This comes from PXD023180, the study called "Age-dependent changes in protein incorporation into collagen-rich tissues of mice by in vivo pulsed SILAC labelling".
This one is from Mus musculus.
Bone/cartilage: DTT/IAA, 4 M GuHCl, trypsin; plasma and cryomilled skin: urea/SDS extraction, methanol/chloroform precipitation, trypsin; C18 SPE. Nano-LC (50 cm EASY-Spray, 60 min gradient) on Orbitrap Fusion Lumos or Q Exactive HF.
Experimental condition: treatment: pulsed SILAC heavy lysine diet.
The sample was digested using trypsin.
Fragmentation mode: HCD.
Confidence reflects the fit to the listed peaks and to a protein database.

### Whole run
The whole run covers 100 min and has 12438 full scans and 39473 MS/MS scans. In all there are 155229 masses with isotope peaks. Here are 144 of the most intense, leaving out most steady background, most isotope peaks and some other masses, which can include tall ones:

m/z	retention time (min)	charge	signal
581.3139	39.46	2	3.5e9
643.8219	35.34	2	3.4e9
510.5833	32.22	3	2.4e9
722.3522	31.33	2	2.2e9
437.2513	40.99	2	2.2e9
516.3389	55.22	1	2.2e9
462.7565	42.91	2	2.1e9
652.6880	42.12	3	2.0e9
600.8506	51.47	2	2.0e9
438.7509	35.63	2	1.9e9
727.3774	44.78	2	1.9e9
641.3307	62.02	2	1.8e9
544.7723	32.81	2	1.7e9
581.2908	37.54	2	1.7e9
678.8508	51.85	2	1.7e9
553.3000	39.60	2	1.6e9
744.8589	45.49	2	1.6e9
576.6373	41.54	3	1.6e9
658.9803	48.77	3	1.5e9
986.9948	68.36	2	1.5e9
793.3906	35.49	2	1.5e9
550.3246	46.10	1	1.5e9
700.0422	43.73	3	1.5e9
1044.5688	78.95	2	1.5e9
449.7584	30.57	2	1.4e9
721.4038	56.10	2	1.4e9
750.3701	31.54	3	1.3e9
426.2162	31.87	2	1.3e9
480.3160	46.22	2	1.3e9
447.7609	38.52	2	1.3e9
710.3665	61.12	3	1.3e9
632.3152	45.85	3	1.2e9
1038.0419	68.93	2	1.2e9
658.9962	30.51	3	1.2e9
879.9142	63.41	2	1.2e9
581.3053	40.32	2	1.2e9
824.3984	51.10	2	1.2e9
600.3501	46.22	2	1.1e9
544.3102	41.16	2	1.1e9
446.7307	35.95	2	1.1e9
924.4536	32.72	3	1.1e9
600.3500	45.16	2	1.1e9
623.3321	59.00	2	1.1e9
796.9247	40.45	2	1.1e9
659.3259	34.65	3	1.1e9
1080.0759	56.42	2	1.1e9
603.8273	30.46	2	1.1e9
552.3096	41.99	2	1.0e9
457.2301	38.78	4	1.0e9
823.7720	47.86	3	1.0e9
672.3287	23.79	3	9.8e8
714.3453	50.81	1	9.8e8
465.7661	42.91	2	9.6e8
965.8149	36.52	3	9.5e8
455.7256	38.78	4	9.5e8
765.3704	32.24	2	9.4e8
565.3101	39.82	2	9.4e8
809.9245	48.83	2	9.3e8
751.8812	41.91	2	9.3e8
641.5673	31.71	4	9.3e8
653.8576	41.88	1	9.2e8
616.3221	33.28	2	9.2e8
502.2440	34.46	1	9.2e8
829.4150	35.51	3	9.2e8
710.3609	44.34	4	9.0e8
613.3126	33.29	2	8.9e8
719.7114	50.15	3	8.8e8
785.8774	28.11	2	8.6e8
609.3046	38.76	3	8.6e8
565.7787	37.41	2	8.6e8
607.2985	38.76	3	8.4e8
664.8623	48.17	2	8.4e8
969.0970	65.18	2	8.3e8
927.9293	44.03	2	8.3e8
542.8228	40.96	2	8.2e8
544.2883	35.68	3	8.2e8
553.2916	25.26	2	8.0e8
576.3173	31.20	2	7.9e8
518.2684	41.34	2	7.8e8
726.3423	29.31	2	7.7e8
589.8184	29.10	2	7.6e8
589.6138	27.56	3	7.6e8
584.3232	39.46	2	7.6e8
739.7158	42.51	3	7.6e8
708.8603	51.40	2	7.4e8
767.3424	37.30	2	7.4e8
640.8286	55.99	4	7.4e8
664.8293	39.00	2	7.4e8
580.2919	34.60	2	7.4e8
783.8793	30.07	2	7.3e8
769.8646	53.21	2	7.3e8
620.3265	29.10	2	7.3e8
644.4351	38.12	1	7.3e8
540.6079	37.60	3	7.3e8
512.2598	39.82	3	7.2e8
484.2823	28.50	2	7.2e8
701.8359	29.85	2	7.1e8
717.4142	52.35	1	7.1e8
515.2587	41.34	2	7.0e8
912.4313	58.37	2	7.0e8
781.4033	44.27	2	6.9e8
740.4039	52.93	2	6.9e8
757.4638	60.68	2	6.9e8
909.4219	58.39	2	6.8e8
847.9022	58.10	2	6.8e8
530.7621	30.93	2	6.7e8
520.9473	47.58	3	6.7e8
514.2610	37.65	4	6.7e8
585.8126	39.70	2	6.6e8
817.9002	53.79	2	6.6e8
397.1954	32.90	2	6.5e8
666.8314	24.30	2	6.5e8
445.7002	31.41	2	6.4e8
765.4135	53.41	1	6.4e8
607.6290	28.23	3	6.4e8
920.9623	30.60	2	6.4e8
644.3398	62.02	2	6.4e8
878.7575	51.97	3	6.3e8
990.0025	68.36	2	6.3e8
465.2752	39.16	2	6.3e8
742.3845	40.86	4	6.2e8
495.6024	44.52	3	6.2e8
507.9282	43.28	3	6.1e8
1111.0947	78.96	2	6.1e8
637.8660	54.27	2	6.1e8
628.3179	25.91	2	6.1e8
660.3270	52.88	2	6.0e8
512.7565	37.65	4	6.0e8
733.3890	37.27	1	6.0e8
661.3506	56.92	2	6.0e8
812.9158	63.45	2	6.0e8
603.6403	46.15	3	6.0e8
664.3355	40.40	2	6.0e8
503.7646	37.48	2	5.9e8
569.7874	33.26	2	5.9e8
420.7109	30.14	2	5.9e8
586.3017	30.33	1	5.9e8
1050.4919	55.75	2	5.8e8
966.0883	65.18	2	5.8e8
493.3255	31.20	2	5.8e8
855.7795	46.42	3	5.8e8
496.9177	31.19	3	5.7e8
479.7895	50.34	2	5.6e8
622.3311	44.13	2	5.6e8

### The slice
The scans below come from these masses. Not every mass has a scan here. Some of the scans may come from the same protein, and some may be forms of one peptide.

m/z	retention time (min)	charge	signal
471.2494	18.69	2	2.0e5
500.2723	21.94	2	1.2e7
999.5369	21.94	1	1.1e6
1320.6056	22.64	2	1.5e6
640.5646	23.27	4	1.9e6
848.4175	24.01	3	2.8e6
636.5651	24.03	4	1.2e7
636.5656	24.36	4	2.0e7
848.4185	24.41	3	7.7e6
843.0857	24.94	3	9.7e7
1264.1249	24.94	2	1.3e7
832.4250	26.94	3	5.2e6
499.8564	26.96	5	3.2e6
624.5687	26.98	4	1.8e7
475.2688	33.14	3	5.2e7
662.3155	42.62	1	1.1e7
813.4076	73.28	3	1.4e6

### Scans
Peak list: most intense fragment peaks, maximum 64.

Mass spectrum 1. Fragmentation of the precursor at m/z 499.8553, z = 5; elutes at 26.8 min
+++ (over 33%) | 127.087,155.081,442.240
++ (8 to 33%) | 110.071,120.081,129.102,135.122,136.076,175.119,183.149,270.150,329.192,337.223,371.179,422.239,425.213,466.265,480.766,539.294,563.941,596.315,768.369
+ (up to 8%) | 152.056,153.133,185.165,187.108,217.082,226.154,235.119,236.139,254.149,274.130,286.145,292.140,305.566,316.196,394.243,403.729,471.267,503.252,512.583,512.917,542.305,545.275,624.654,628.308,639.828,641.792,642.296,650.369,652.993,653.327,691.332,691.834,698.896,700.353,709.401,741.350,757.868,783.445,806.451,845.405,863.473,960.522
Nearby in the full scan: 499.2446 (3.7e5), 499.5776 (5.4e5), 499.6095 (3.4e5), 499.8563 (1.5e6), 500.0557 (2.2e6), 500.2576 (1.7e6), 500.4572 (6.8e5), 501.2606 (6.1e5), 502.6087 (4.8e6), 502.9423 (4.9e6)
Fragment ions: 175.119 = y1 +R, 329.192 = y3 +GP, 442.240 = y4 +P(ox), 539.294 = y5 +P, 270.150 = y5^2+, 596.315 = y6 +G, 709.401 = y7 +I, 806.451 = y8 +P, 403.729 = y8^2+, 863.473 = y9 +G, 960.522 = y10 +P, 480.766 = y10^2+, 700.353 = y15^2+, 757.868 = y16^2+ +D, 155.081 = b2 +GP, 254.149 = b3 +V, 768.369 = b17^2+, 512.583 = b17^3+, 845.405 = b19^2+ +PG, 563.941 = b19^3+, 652.993 = b22^3+ +PIG, 425.213 = y4-17, 236.139 = b3-18, 691.332 = b16-17^2+, 127.087 = a2, 226.154 = a3, 235.119 = internal-PH, 292.140 = internal-GPH, 422.239 = internal-PGPIG, 110.071 = H immonium, 512.917 = b17^3+ M+1, 653.327 = b22^3+ M+1, 691.834 = b16-17^2+ M+1
Possible sequences:
1. GPVGPHGPPGKDGTSGHPGPIGPP(ox)GPR 0.90

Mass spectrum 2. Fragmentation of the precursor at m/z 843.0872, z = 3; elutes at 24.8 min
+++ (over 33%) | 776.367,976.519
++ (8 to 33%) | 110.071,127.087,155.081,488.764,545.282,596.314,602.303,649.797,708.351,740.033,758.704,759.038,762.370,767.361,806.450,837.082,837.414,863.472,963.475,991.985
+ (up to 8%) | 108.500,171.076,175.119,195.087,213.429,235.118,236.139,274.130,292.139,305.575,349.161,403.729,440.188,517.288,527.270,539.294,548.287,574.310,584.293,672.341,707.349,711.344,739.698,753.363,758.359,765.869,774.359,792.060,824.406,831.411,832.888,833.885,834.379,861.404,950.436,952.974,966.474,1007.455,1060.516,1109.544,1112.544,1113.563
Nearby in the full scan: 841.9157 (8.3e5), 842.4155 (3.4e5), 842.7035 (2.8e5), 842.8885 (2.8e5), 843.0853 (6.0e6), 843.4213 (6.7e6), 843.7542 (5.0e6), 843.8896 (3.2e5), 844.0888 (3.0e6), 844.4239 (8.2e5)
Against scan 1, this peptide measures about 32.00 Da heavier. The peaks in common include scan 1's b2, y1, y5, y6, y8, y8^2+ and y9. Shifted by that mass, divided by the ion's charge: scan 1's b19^2+ to 861.404.
Fragment ions: 175.119 = y1 +R, 539.294 = y5, 596.314 = y6 +G, 806.450 = y8 +PI, 403.729 = y8^2+, 863.472 = y9 +G, 976.519 = y10 +P(ox), 488.764 = y10^2+, 708.351 = y15^2+, 765.869 = y16^2+ +D, 963.475 = y20^2+, 991.985 = y21^2+ +G, 1060.516 = y22^2+ +H, 758.704 = y24^3+ +GP, 155.081 = b2 +GP, 545.282 = b6, 602.303 = b7 +G, 1112.544 = b12, 776.367 = b17^2+, 832.888 = b18^2+ +P(ox), 861.404 = b19^2+ +G, 966.474 = b21^2+ +PI, 236.139 = b3-18, 527.270 = b6-18, 584.293 = b7-18, 767.361 = b17-18^2+, 127.087 = a2, 517.288 = a6, 574.310 = a7, 837.082 = p-18^3+, 837.414 = p-17^3+, 171.076 = internal-P(ox)G, 195.087 = internal-HG, 235.118 = internal-PH, 292.139 = internal-GPH, 349.161 = internal-GPHG, 110.071 = H immonium, 759.038 = y24^3+ M+1
Possible sequences:
1. GPVGPHGPP(ox)GKDGTSGHP(ox)GPIGPP(ox)GPR 0.65

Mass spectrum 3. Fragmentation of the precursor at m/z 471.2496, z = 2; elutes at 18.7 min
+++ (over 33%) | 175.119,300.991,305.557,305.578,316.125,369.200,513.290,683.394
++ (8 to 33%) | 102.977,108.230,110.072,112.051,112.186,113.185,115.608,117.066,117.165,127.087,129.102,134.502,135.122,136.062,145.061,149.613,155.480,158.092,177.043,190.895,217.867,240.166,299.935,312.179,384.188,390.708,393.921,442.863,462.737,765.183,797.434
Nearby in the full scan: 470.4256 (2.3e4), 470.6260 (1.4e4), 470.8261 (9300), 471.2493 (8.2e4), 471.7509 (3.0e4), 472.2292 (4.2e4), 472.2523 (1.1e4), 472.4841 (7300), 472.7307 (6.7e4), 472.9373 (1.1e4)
Fragment ions: none
Possible sequences: not identified

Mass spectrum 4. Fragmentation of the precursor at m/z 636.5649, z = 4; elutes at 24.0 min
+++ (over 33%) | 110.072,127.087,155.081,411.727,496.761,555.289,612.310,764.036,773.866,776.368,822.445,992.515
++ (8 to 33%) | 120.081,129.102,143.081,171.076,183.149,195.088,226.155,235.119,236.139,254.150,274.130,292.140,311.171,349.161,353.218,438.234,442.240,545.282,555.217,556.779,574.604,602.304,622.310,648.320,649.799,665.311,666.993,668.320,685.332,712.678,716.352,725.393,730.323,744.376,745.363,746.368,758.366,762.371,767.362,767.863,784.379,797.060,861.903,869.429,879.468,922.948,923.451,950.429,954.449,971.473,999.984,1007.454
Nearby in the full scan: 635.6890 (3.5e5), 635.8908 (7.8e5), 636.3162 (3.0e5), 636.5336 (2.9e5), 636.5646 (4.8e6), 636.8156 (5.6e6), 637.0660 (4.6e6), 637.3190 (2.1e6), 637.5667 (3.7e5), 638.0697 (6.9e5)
Compared with scan 1, this peptide measures about 47.99 Da heavier. Shared peaks include scan 1's b2, b3 and y4.
Fragment ions: 442.240 = y4, 555.289 = y5 +P(ox), 612.310 = y6 +G, 725.393 = y7 +I, 822.445 = y8 +P, 411.727 = y8^2+, 879.468 = y9 +G, 992.515 = y10 +P(ox), 496.761 = y10^2+, 716.352 = y15^2+, 773.866 = y16^2+ +D, 922.948 = y19^2+ +P(ox)GK, 971.473 = y20^2+ +P, 999.984 = y21^2+ +G, 666.993 = y21^3+, 712.678 = y22^3+ +H, 764.036 = y24^3+ +GP, 797.060 = y25^3+ +V, 622.310 = y26^4+ +P, 155.081 = b2 +GP, 254.150 = b3 +V, 311.171 = b4 +G, 545.282 = b6 +PH, 602.304 = b7 +G, 869.429 = b10 +PP(ox)G, 556.779 = b12^2+ +KD, 776.368 = b17^2+, 574.604 = b19^3+ +P(ox)G, 236.139 = b3-18, 767.362 = b17-18^2+, 767.863 = b17-17^2+, 127.087 = a2, 226.155 = a3, 143.081 = internal-P(ox)G-28, 171.076 = internal-P(ox)G, 195.088 = internal-HG, 235.119 = internal-PH, 292.140 = internal-GPH, 349.161 = internal-GPHG, 438.234 = internal-P(ox)GPIG, 110.072 = H immonium, 923.451 = y19^2+ M+1
Possible sequences:
1. GPVGPHGPP(ox)GKDGTSGHP(ox)GPIGP(ox)P(ox)GPR 0.65
2. GPVGPHGPP(ox)GKDGTSGHP(ox)GPIGPP(ox)GP(ox)R 0.05

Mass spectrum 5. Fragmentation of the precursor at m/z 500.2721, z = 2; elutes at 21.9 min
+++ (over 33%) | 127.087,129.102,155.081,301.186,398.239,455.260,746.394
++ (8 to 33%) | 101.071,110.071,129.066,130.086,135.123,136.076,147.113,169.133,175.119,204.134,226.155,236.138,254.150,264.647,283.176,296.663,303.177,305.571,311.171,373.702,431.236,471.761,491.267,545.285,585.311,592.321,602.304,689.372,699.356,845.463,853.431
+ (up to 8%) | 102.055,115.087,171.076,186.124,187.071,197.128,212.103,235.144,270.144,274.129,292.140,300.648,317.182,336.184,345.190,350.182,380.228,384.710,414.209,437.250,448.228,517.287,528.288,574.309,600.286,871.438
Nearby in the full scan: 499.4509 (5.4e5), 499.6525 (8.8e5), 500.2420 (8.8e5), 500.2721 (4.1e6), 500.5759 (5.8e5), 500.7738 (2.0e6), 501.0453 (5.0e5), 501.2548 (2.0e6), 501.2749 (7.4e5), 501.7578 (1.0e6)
Fragment ions: 147.113 = y1 +K, 204.134 = y2 +G, 301.186 = y3 +P, 398.239 = y4 +P, 455.260 = y5 +G, 592.321 = y6 +H, 296.663 = y6^2+, 689.372 = y7 +P, 345.190 = y7^2+, 746.394 = y8 +G, 373.702 = y8^2+, 845.463 = y9 +V, 471.761 = y10^2+ +P, 155.081 = b2 +GP, 254.150 = b3 +V, 311.171 = b4 +G, 545.285 = b6 +PH, 602.304 = b7 +G, 699.356 = b8 +P, 350.182 = b8^2+, 853.431 = b10 +PG, 129.102 = y1-18, 130.086 = y1-17, 186.124 = y2-18, 283.176 = y3-18, 380.228 = y4-18, 236.138 = b3-18, 127.087 = a2, 226.155 = a3, 517.287 = a6, 574.309 = a7, 491.267 = p-18^2+, 169.133 = internal-PV-28, 197.128 = internal-PV, 292.140 = internal-GPH, 110.071 = H immonium
Possible sequences:
1. GPVGPHGPPGK 0.99

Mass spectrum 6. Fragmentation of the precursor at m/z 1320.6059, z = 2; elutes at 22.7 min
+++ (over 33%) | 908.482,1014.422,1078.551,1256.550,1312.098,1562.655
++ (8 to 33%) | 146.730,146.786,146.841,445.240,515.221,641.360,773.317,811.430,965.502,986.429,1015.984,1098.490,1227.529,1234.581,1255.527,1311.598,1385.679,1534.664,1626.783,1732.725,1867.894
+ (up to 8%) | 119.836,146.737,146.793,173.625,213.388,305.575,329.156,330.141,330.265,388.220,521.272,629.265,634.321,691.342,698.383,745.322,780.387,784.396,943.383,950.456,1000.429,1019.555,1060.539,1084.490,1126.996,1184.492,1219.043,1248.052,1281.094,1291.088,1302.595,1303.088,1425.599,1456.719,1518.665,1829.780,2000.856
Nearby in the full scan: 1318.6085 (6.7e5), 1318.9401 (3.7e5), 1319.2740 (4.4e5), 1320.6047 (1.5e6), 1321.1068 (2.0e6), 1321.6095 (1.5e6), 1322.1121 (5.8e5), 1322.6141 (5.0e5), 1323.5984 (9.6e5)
Fragment ions: 388.220 = y4, 445.240 = y5 +G, 641.360 = y7 +PV, 698.383 = y8 +G, 811.430 = y9 +P(ox), 908.482 = y10 +P, 965.502 = y11 +G, 1078.551 = y12 +P(ox), 1385.679 = y15 +P(ox)GH, 1456.719 = y16 +A, 1626.783 = y18 +P(ox)G, 1867.894 = y21 +P(ox)GA, 1234.581 = y27^2+, 329.156 = b3 +GDR, 515.221 = b5 +GE, 629.265 = b6 +N, 773.317 = b8 +GS, 943.383 = b10 +P(ox)G, 1014.422 = b11 +A, 1184.492 = b13 +P(ox)G, 1255.527 = b14 +A, 1425.599 = b16 +P(ox)G, 1562.655 = b17 +H, 1732.725 = b19 +P(ox)G, 1829.780 = b20 +P, 1000.429 = b22^2+ +P(ox)G, 1098.490 = b24^2+ +PV, 1126.996 = b25^2+ +G, 1219.043 = b27^2+ +PS, 1060.539 = y12-18, 745.322 = a8, 986.429 = a11, 1227.529 = a14, 1534.664 = a17, 1311.598 = p-18^2+, 1312.098 = p-17^2+, 521.272 = internal-PP(ox)GPVG
Possible sequences:
1. GDRGENGSP(ox)GAP(ox)GAP(ox)GHP(ox)GPP(ox)GPVGPSGK 0.75

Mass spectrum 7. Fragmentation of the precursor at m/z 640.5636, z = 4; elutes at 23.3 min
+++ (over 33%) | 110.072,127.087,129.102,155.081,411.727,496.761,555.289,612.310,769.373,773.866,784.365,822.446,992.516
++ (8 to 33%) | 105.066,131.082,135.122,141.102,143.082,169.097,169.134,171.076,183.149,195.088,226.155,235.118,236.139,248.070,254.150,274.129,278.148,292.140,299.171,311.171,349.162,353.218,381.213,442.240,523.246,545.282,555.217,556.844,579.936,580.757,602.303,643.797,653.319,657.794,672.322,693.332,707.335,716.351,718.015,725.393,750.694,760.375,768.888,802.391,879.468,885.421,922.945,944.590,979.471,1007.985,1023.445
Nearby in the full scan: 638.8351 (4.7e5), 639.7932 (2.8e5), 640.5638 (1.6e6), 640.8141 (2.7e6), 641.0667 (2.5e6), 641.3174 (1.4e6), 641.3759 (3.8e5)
Compared with scan 1, the neutral mass is about 63.99 Da heavier. Recurring here: scan 1's b2, b3 and y4.
Fragment ions: 442.240 = y4, 555.289 = y5 +P(ox), 278.148 = y5^2+, 612.310 = y6 +G, 725.393 = y7 +I, 822.446 = y8 +P, 411.727 = y8^2+, 879.468 = y9 +G, 992.516 = y10 +P(ox), 496.761 = y10^2+, 716.351 = y15^2+, 773.866 = y16^2+ +D, 922.945 = y19^2+ +P(ox)GK, 979.471 = y20^2+ +P(ox), 653.319 = y20^3+, 1007.985 = y21^2+ +G, 672.322 = y21^3+, 718.015 = y22^3+ +H, 769.373 = y24^3+ +GP, 802.391 = y25^3+ +V, 155.081 = b2 +GP, 254.150 = b3 +V, 311.171 = b4 +G, 545.282 = b6 +PH, 602.303 = b7 +G, 885.421 = b10 +P(ox)P(ox)G, 784.365 = b17^2+, 523.246 = b17^3+, 579.936 = b19^3+ +P(ox)G, 236.139 = b3-18, 127.087 = a2, 226.155 = a3, 143.082 = internal-GP(ox)-28, 171.076 = internal-GP(ox), 195.088 = internal-HG, 235.118 = internal-PH, 292.140 = internal-GPH, 299.171 = internal-P(ox)GK, 349.162 = internal-GPHG, 381.213 = internal-P(ox)GPI, 110.072 = H immonium
Possible sequences:
1. GPVGPHGP(ox)P(ox)GKDGTSGHP(ox)GPIGP(ox)P(ox)GPR 0.65
2. GPVGPHGP(ox)P(ox)GKDGTSGHP(ox)GPIGPP(ox)GP(ox)R 0.05

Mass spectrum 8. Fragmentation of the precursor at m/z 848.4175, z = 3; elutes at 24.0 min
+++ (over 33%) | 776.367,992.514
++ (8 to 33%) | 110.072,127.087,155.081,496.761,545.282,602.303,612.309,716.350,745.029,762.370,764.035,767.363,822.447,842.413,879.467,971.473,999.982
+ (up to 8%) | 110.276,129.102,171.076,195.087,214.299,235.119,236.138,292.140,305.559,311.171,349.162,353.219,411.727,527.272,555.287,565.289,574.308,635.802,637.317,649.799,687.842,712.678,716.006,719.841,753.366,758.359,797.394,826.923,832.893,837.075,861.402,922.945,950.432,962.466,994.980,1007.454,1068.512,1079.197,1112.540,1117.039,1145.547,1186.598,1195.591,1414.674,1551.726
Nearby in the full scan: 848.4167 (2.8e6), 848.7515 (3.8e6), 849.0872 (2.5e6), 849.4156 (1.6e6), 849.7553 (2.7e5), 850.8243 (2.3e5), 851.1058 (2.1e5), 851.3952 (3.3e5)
Fragment ions: 555.287 = y5, 612.309 = y6 +G, 822.447 = y8 +PI, 411.727 = y8^2+, 879.467 = y9 +G, 992.514 = y10 +P(ox), 496.761 = y10^2+, 565.289 = y11^2+ +H, 1186.598 = y12 +G, 637.317 = y13^2+ +S, 687.842 = y14^2+ +T, 716.350 = y15^2+ +G, 922.945 = y19^2+, 971.473 = y20^2+ +P, 999.982 = y21^2+ +G, 1068.512 = y22^2+ +H, 1117.039 = y23^2+ +P, 1145.547 = y24^2+ +G, 764.035 = y24^3+, 155.081 = b2 +GP, 311.171 = b4 +VG, 545.282 = b6 +PH, 602.303 = b7 +G, 1112.540 = b12, 1414.674 = b16, 1551.726 = b17 +H, 776.367 = b17^2+, 832.893 = b18^2+ +P(ox), 861.402 = b19^2+ +G, 994.980 = b22^2+ +PIG, 962.466 = y20-18^2+, 236.138 = b3-18, 527.272 = b6-18, 767.363 = b17-18^2+, 127.087 = a2, 574.308 = a7, 842.413 = p-18^3+, 171.076 = internal-P(ox)G, 195.087 = internal-HG, 235.119 = internal-PH, 292.140 = internal-GPH, 349.162 = internal-GPHG, 110.072 = H immonium
Possible sequences:
1. GPVGPHGPP(ox)GKDGTSGHP(ox)GPIGPP(ox)GP(ox)R 0.35
2. GPVGPHGPP(ox)GKDGTSGHP(ox)GPIGP(ox)P(ox)GPR 0.35

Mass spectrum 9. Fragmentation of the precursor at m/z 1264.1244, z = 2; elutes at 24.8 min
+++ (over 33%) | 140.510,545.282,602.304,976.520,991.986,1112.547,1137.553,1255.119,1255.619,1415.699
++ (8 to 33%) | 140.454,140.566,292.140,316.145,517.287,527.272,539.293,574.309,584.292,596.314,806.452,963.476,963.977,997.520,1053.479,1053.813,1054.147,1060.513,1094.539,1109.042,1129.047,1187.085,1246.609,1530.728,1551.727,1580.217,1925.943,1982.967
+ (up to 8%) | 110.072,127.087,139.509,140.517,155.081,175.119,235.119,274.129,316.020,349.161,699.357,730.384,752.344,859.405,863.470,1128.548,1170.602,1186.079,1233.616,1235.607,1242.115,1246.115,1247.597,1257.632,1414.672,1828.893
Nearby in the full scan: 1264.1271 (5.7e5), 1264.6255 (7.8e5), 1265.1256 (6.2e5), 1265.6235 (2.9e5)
Relative to scan 1, this peptide measures about 31.99 Da heavier. Shared peaks include scan 1's b2, y1, y5, y6, y8 and y9.
Fragment ions: 175.119 = y1 +R, 539.293 = y5, 596.314 = y6 +G, 806.452 = y8 +PI, 863.470 = y9 +G, 976.520 = y10 +P(ox), 1170.602 = y12 +GH, 1257.632 = y13 +S, 1415.699 = y15 +GT, 1530.728 = y16 +D, 1828.893 = y19 +P(ox)GK, 1925.943 = y20 +P, 963.476 = y20^2+, 1982.967 = y21 +G, 991.986 = y21^2+, 1060.513 = y22^2+ +H, 1109.042 = y23^2+ +P, 1137.553 = y24^2+ +G, 1187.085 = y25^2+ +V, 1235.607 = y26^2+ +P, 155.081 = b2 +GP, 545.282 = b6, 602.304 = b7 +G, 699.357 = b8 +P, 997.520 = b11 +P(ox)GK, 1112.547 = b12 +D, 1414.672 = b16, 1551.727 = b17 +H, 1128.548 = b25^2+, 1129.047 = y24-17^2+, 527.272 = b6-18, 584.292 = b7-18, 1094.539 = b12-18, 127.087 = a2, 517.287 = a6, 574.309 = a7, 1255.119 = p-18^2+, 1255.619 = p-17^2+, 235.119 = internal-PH, 292.140 = internal-GPH, 349.161 = internal-GPHG, 110.072 = H immonium, 963.977 = y20^2+ M+1
Possible sequences:
1. GPVGPHGPP(ox)GKDGTSGHP(ox)GPIGPP(ox)GPR 0.60

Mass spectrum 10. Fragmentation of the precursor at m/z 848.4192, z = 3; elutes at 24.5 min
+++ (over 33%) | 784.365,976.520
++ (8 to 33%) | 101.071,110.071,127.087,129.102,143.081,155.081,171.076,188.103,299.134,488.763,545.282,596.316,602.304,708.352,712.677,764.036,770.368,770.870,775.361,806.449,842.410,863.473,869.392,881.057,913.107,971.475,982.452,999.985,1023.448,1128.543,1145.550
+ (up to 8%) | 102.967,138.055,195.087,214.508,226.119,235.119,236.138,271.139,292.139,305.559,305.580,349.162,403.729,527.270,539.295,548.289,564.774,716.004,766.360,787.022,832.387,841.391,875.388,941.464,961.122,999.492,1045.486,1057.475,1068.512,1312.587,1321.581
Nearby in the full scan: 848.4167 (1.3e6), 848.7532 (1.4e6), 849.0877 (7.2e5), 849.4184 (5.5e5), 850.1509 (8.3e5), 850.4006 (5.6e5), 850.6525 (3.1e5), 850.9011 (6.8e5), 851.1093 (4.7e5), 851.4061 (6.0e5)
Fragment ions: 539.295 = y5, 596.316 = y6 +G, 806.449 = y8 +PI, 403.729 = y8^2+, 863.473 = y9 +G, 976.520 = y10 +P(ox), 488.763 = y10^2+, 708.352 = y15^2+, 971.475 = y20^2+, 999.985 = y21^2+ +G, 1068.512 = y22^2+ +H, 1145.550 = y24^2+ +GP, 764.036 = y24^3+, 155.081 = b2 +GP, 545.282 = b6, 602.304 = b7 +G, 1128.543 = b12, 564.774 = b12^2+, 784.365 = b17^2+, 869.392 = b19^2+ +P(ox)G, 236.138 = b3-18, 527.270 = b6-18, 775.361 = b17-18^2+, 127.087 = a2, 842.410 = p-18^3+, 143.081 = internal-GP(ox)-28, 171.076 = internal-GP(ox), 195.087 = internal-HG, 235.119 = internal-PH, 292.139 = internal-GPH, 349.162 = internal-GPHG, 110.071 = H immonium
Possible sequences:
1. GPVGPHGP(ox)P(ox)GKDGTSGHP(ox)GPIGPP(ox)GPR 0.30
2. GPVGPHGP(ox)P(ox)GKDGTSGHP(ox)GPIGPPGP(ox)R 0.05

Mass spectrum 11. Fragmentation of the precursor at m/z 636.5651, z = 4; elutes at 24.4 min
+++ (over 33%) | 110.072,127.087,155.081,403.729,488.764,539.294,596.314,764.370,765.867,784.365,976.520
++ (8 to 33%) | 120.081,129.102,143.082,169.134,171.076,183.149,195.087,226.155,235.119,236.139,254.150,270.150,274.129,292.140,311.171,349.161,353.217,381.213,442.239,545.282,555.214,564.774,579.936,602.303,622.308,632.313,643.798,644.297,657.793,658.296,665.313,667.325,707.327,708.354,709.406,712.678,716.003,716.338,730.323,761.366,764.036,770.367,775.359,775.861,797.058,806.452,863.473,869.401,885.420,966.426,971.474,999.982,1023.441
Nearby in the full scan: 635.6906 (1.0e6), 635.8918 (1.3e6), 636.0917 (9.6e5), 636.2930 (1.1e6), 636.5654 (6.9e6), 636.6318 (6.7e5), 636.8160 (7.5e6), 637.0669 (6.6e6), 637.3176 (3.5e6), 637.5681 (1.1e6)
Compared with scan 1, the neutral mass is about 47.99 Da heavier. Shared peaks include that scan's b3, y4, y5, y5^2+, y6, y8, y8^2+ and y9. Shifted by that mass, divided by the ion's charge: that scan's b19^2+ to 869.401, b19^3+ to 579.936.
Fragment ions: 442.239 = y4, 539.294 = y5 +P, 270.150 = y5^2+, 596.314 = y6 +G, 806.452 = y8 +PI, 403.729 = y8^2+, 863.473 = y9 +G, 976.520 = y10 +P(ox), 488.764 = y10^2+, 708.354 = y15^2+, 765.867 = y16^2+ +D, 971.474 = y20^2+, 999.982 = y21^2+ +G, 712.678 = y22^3+ +H, 764.036 = y24^3+ +GP, 797.058 = y25^3+ +V, 622.308 = y26^4+ +P, 155.081 = b2 +GP, 254.150 = b3 +V, 311.171 = b4 +G, 545.282 = b6 +PH, 602.303 = b7 +G, 885.420 = b10 +P(ox)P(ox)G, 564.774 = b12^2+ +KD, 784.365 = b17^2+, 869.401 = b19^2+ +P(ox)G, 579.936 = b19^3+, 236.139 = b3-18, 707.327 = b16-17^2+, 775.359 = b17-18^2+, 127.087 = a2, 226.155 = a3, 632.313 = p-17^4+, 143.082 = internal-GP(ox)-28, 171.076 = internal-GP(ox), 195.087 = internal-HG, 235.119 = internal-PH, 292.140 = internal-GPH, 349.161 = internal-GPHG, 381.213 = internal-P(ox)GPI, 110.072 = H immonium, 764.370 = y24^3+ M+1, 775.861 = b17-18^2+ M+1
Possible sequences:
1. GPVGPHGP(ox)P(ox)GKDGTSGHP(ox)GPIGPP(ox)GPR 0.70

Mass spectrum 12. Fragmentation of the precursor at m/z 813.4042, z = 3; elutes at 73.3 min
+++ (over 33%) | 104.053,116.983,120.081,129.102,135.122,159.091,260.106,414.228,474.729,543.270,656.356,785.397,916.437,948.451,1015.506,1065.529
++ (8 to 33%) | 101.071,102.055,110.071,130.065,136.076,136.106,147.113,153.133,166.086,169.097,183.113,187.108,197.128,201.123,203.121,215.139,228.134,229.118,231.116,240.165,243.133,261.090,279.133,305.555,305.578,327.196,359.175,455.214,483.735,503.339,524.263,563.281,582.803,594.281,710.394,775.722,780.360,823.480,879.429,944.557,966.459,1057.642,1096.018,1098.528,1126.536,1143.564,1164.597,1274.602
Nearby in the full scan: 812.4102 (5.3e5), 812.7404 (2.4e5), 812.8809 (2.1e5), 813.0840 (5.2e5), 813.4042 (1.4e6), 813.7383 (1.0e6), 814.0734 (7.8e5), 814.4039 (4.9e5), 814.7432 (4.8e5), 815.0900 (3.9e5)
Fragment ions: 153.133 = y1 +K(+6), 240.165 = y2 +S, 327.196 = y3 +S, 414.228 = y4 +S, 543.270 = y5 +E, 656.356 = y6 +L, 785.397 = y7 +E, 916.437 = y8 +M, 1015.506 = y9 +V, 1143.564 = y10 +Q, 1274.602 = y11 +M, 594.281 = b5, 780.360 = b6 +W, 879.429 = b7 +V, 966.459 = b8 +S, 483.735 = b8^2+, 1065.529 = b9 +V, 1164.597 = b10 +V, 582.803 = b10^2+, 135.122 = y1-18, 136.106 = y1-17, 1126.536 = y10-17, 563.281 = y10-18^2+, 948.451 = b8-18, 474.729 = b8-18^2+, 524.263 = b9-18^2+, 169.097 = internal-VS-18, 187.108 = internal-VS, 203.121 = internal-VM-28, 215.139 = internal-EL-28, 228.134 = internal-QV, 231.116 = internal-VM, 243.133 = internal-EL, 260.106 = internal-MQ, 261.090 = internal-ME, 359.175 = internal-VMQ, 101.071 = Q immonium, 102.055 = E immonium, 104.053 = M immonium, 159.091 = W immonium
Possible sequences:
1. K(+6)QESDWVSVVMQVMELESSSK(+6) 0.99

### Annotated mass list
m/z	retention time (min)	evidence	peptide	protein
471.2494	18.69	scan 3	no label	-
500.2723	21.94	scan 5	GPVGPHGPPGK	Col3a1
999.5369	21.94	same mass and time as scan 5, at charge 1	GPVGPHGPPGK	Col3a1
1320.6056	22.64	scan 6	GDRGENGSP(ox)GAP(ox)GAP(ox)GHP(ox)GPP(ox)GPVGPSGK (uncertain)	Col3a1, if the peptide is right
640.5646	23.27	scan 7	GPVGPHGP(ox)P(ox)GKDGTSGHP(ox)GPIGP(ox)P(ox)GPR (uncertain)	Col3a1, if the peptide is right
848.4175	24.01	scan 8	GPVGPHGPP(ox)GKDGTSGHP(ox)GPIGPP(ox)GP(ox)R (only a guess)	Col3a1, if the peptide is right
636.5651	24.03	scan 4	GPVGPHGPP(ox)GKDGTSGHP(ox)GPIGP(ox)P(ox)GPR (uncertain)	Col3a1, if the peptide is right
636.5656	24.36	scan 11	GPVGPHGP(ox)P(ox)GKDGTSGHP(ox)GPIGPP(ox)GPR (uncertain)	Col3a1, if the peptide is right
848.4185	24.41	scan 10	GPVGPHGP(ox)P(ox)GKDGTSGHP(ox)GPIGPP(ox)GPR (only a guess)	Col3a1, if the peptide is right
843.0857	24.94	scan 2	GPVGPHGPP(ox)GKDGTSGHP(ox)GPIGPP(ox)GPR (uncertain)	Col3a1, if the peptide is right
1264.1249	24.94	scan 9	GPVGPHGPP(ox)GKDGTSGHP(ox)GPIGPP(ox)GPR (uncertain)	Col3a1, if the peptide is right
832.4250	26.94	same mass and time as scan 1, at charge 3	GPVGPHGPPGKDGTSGHPGPIGPP(ox)GPR	Col3a1
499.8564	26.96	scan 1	GPVGPHGPPGKDGTSGHPGPIGPP(ox)GPR	Col3a1
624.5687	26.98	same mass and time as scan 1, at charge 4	GPVGPHGPPGKDGTSGHPGPIGPP(ox)GPR	Col3a1
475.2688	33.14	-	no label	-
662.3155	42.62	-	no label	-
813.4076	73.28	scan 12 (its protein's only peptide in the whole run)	K(+6)QESDWVSVVMQVMELESSSK(+6)	Angptl7 (rests on one peptide)

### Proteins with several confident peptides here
- Scans 1 and 5: 2 peptides of Collagen alpha-1(III) chain (Col3a1, P08121). These scans cover residues 1139-1165 of its 1464 residues. Scans 2, 4, 6, 7, 8, 9, 10 and 11 may belong here too.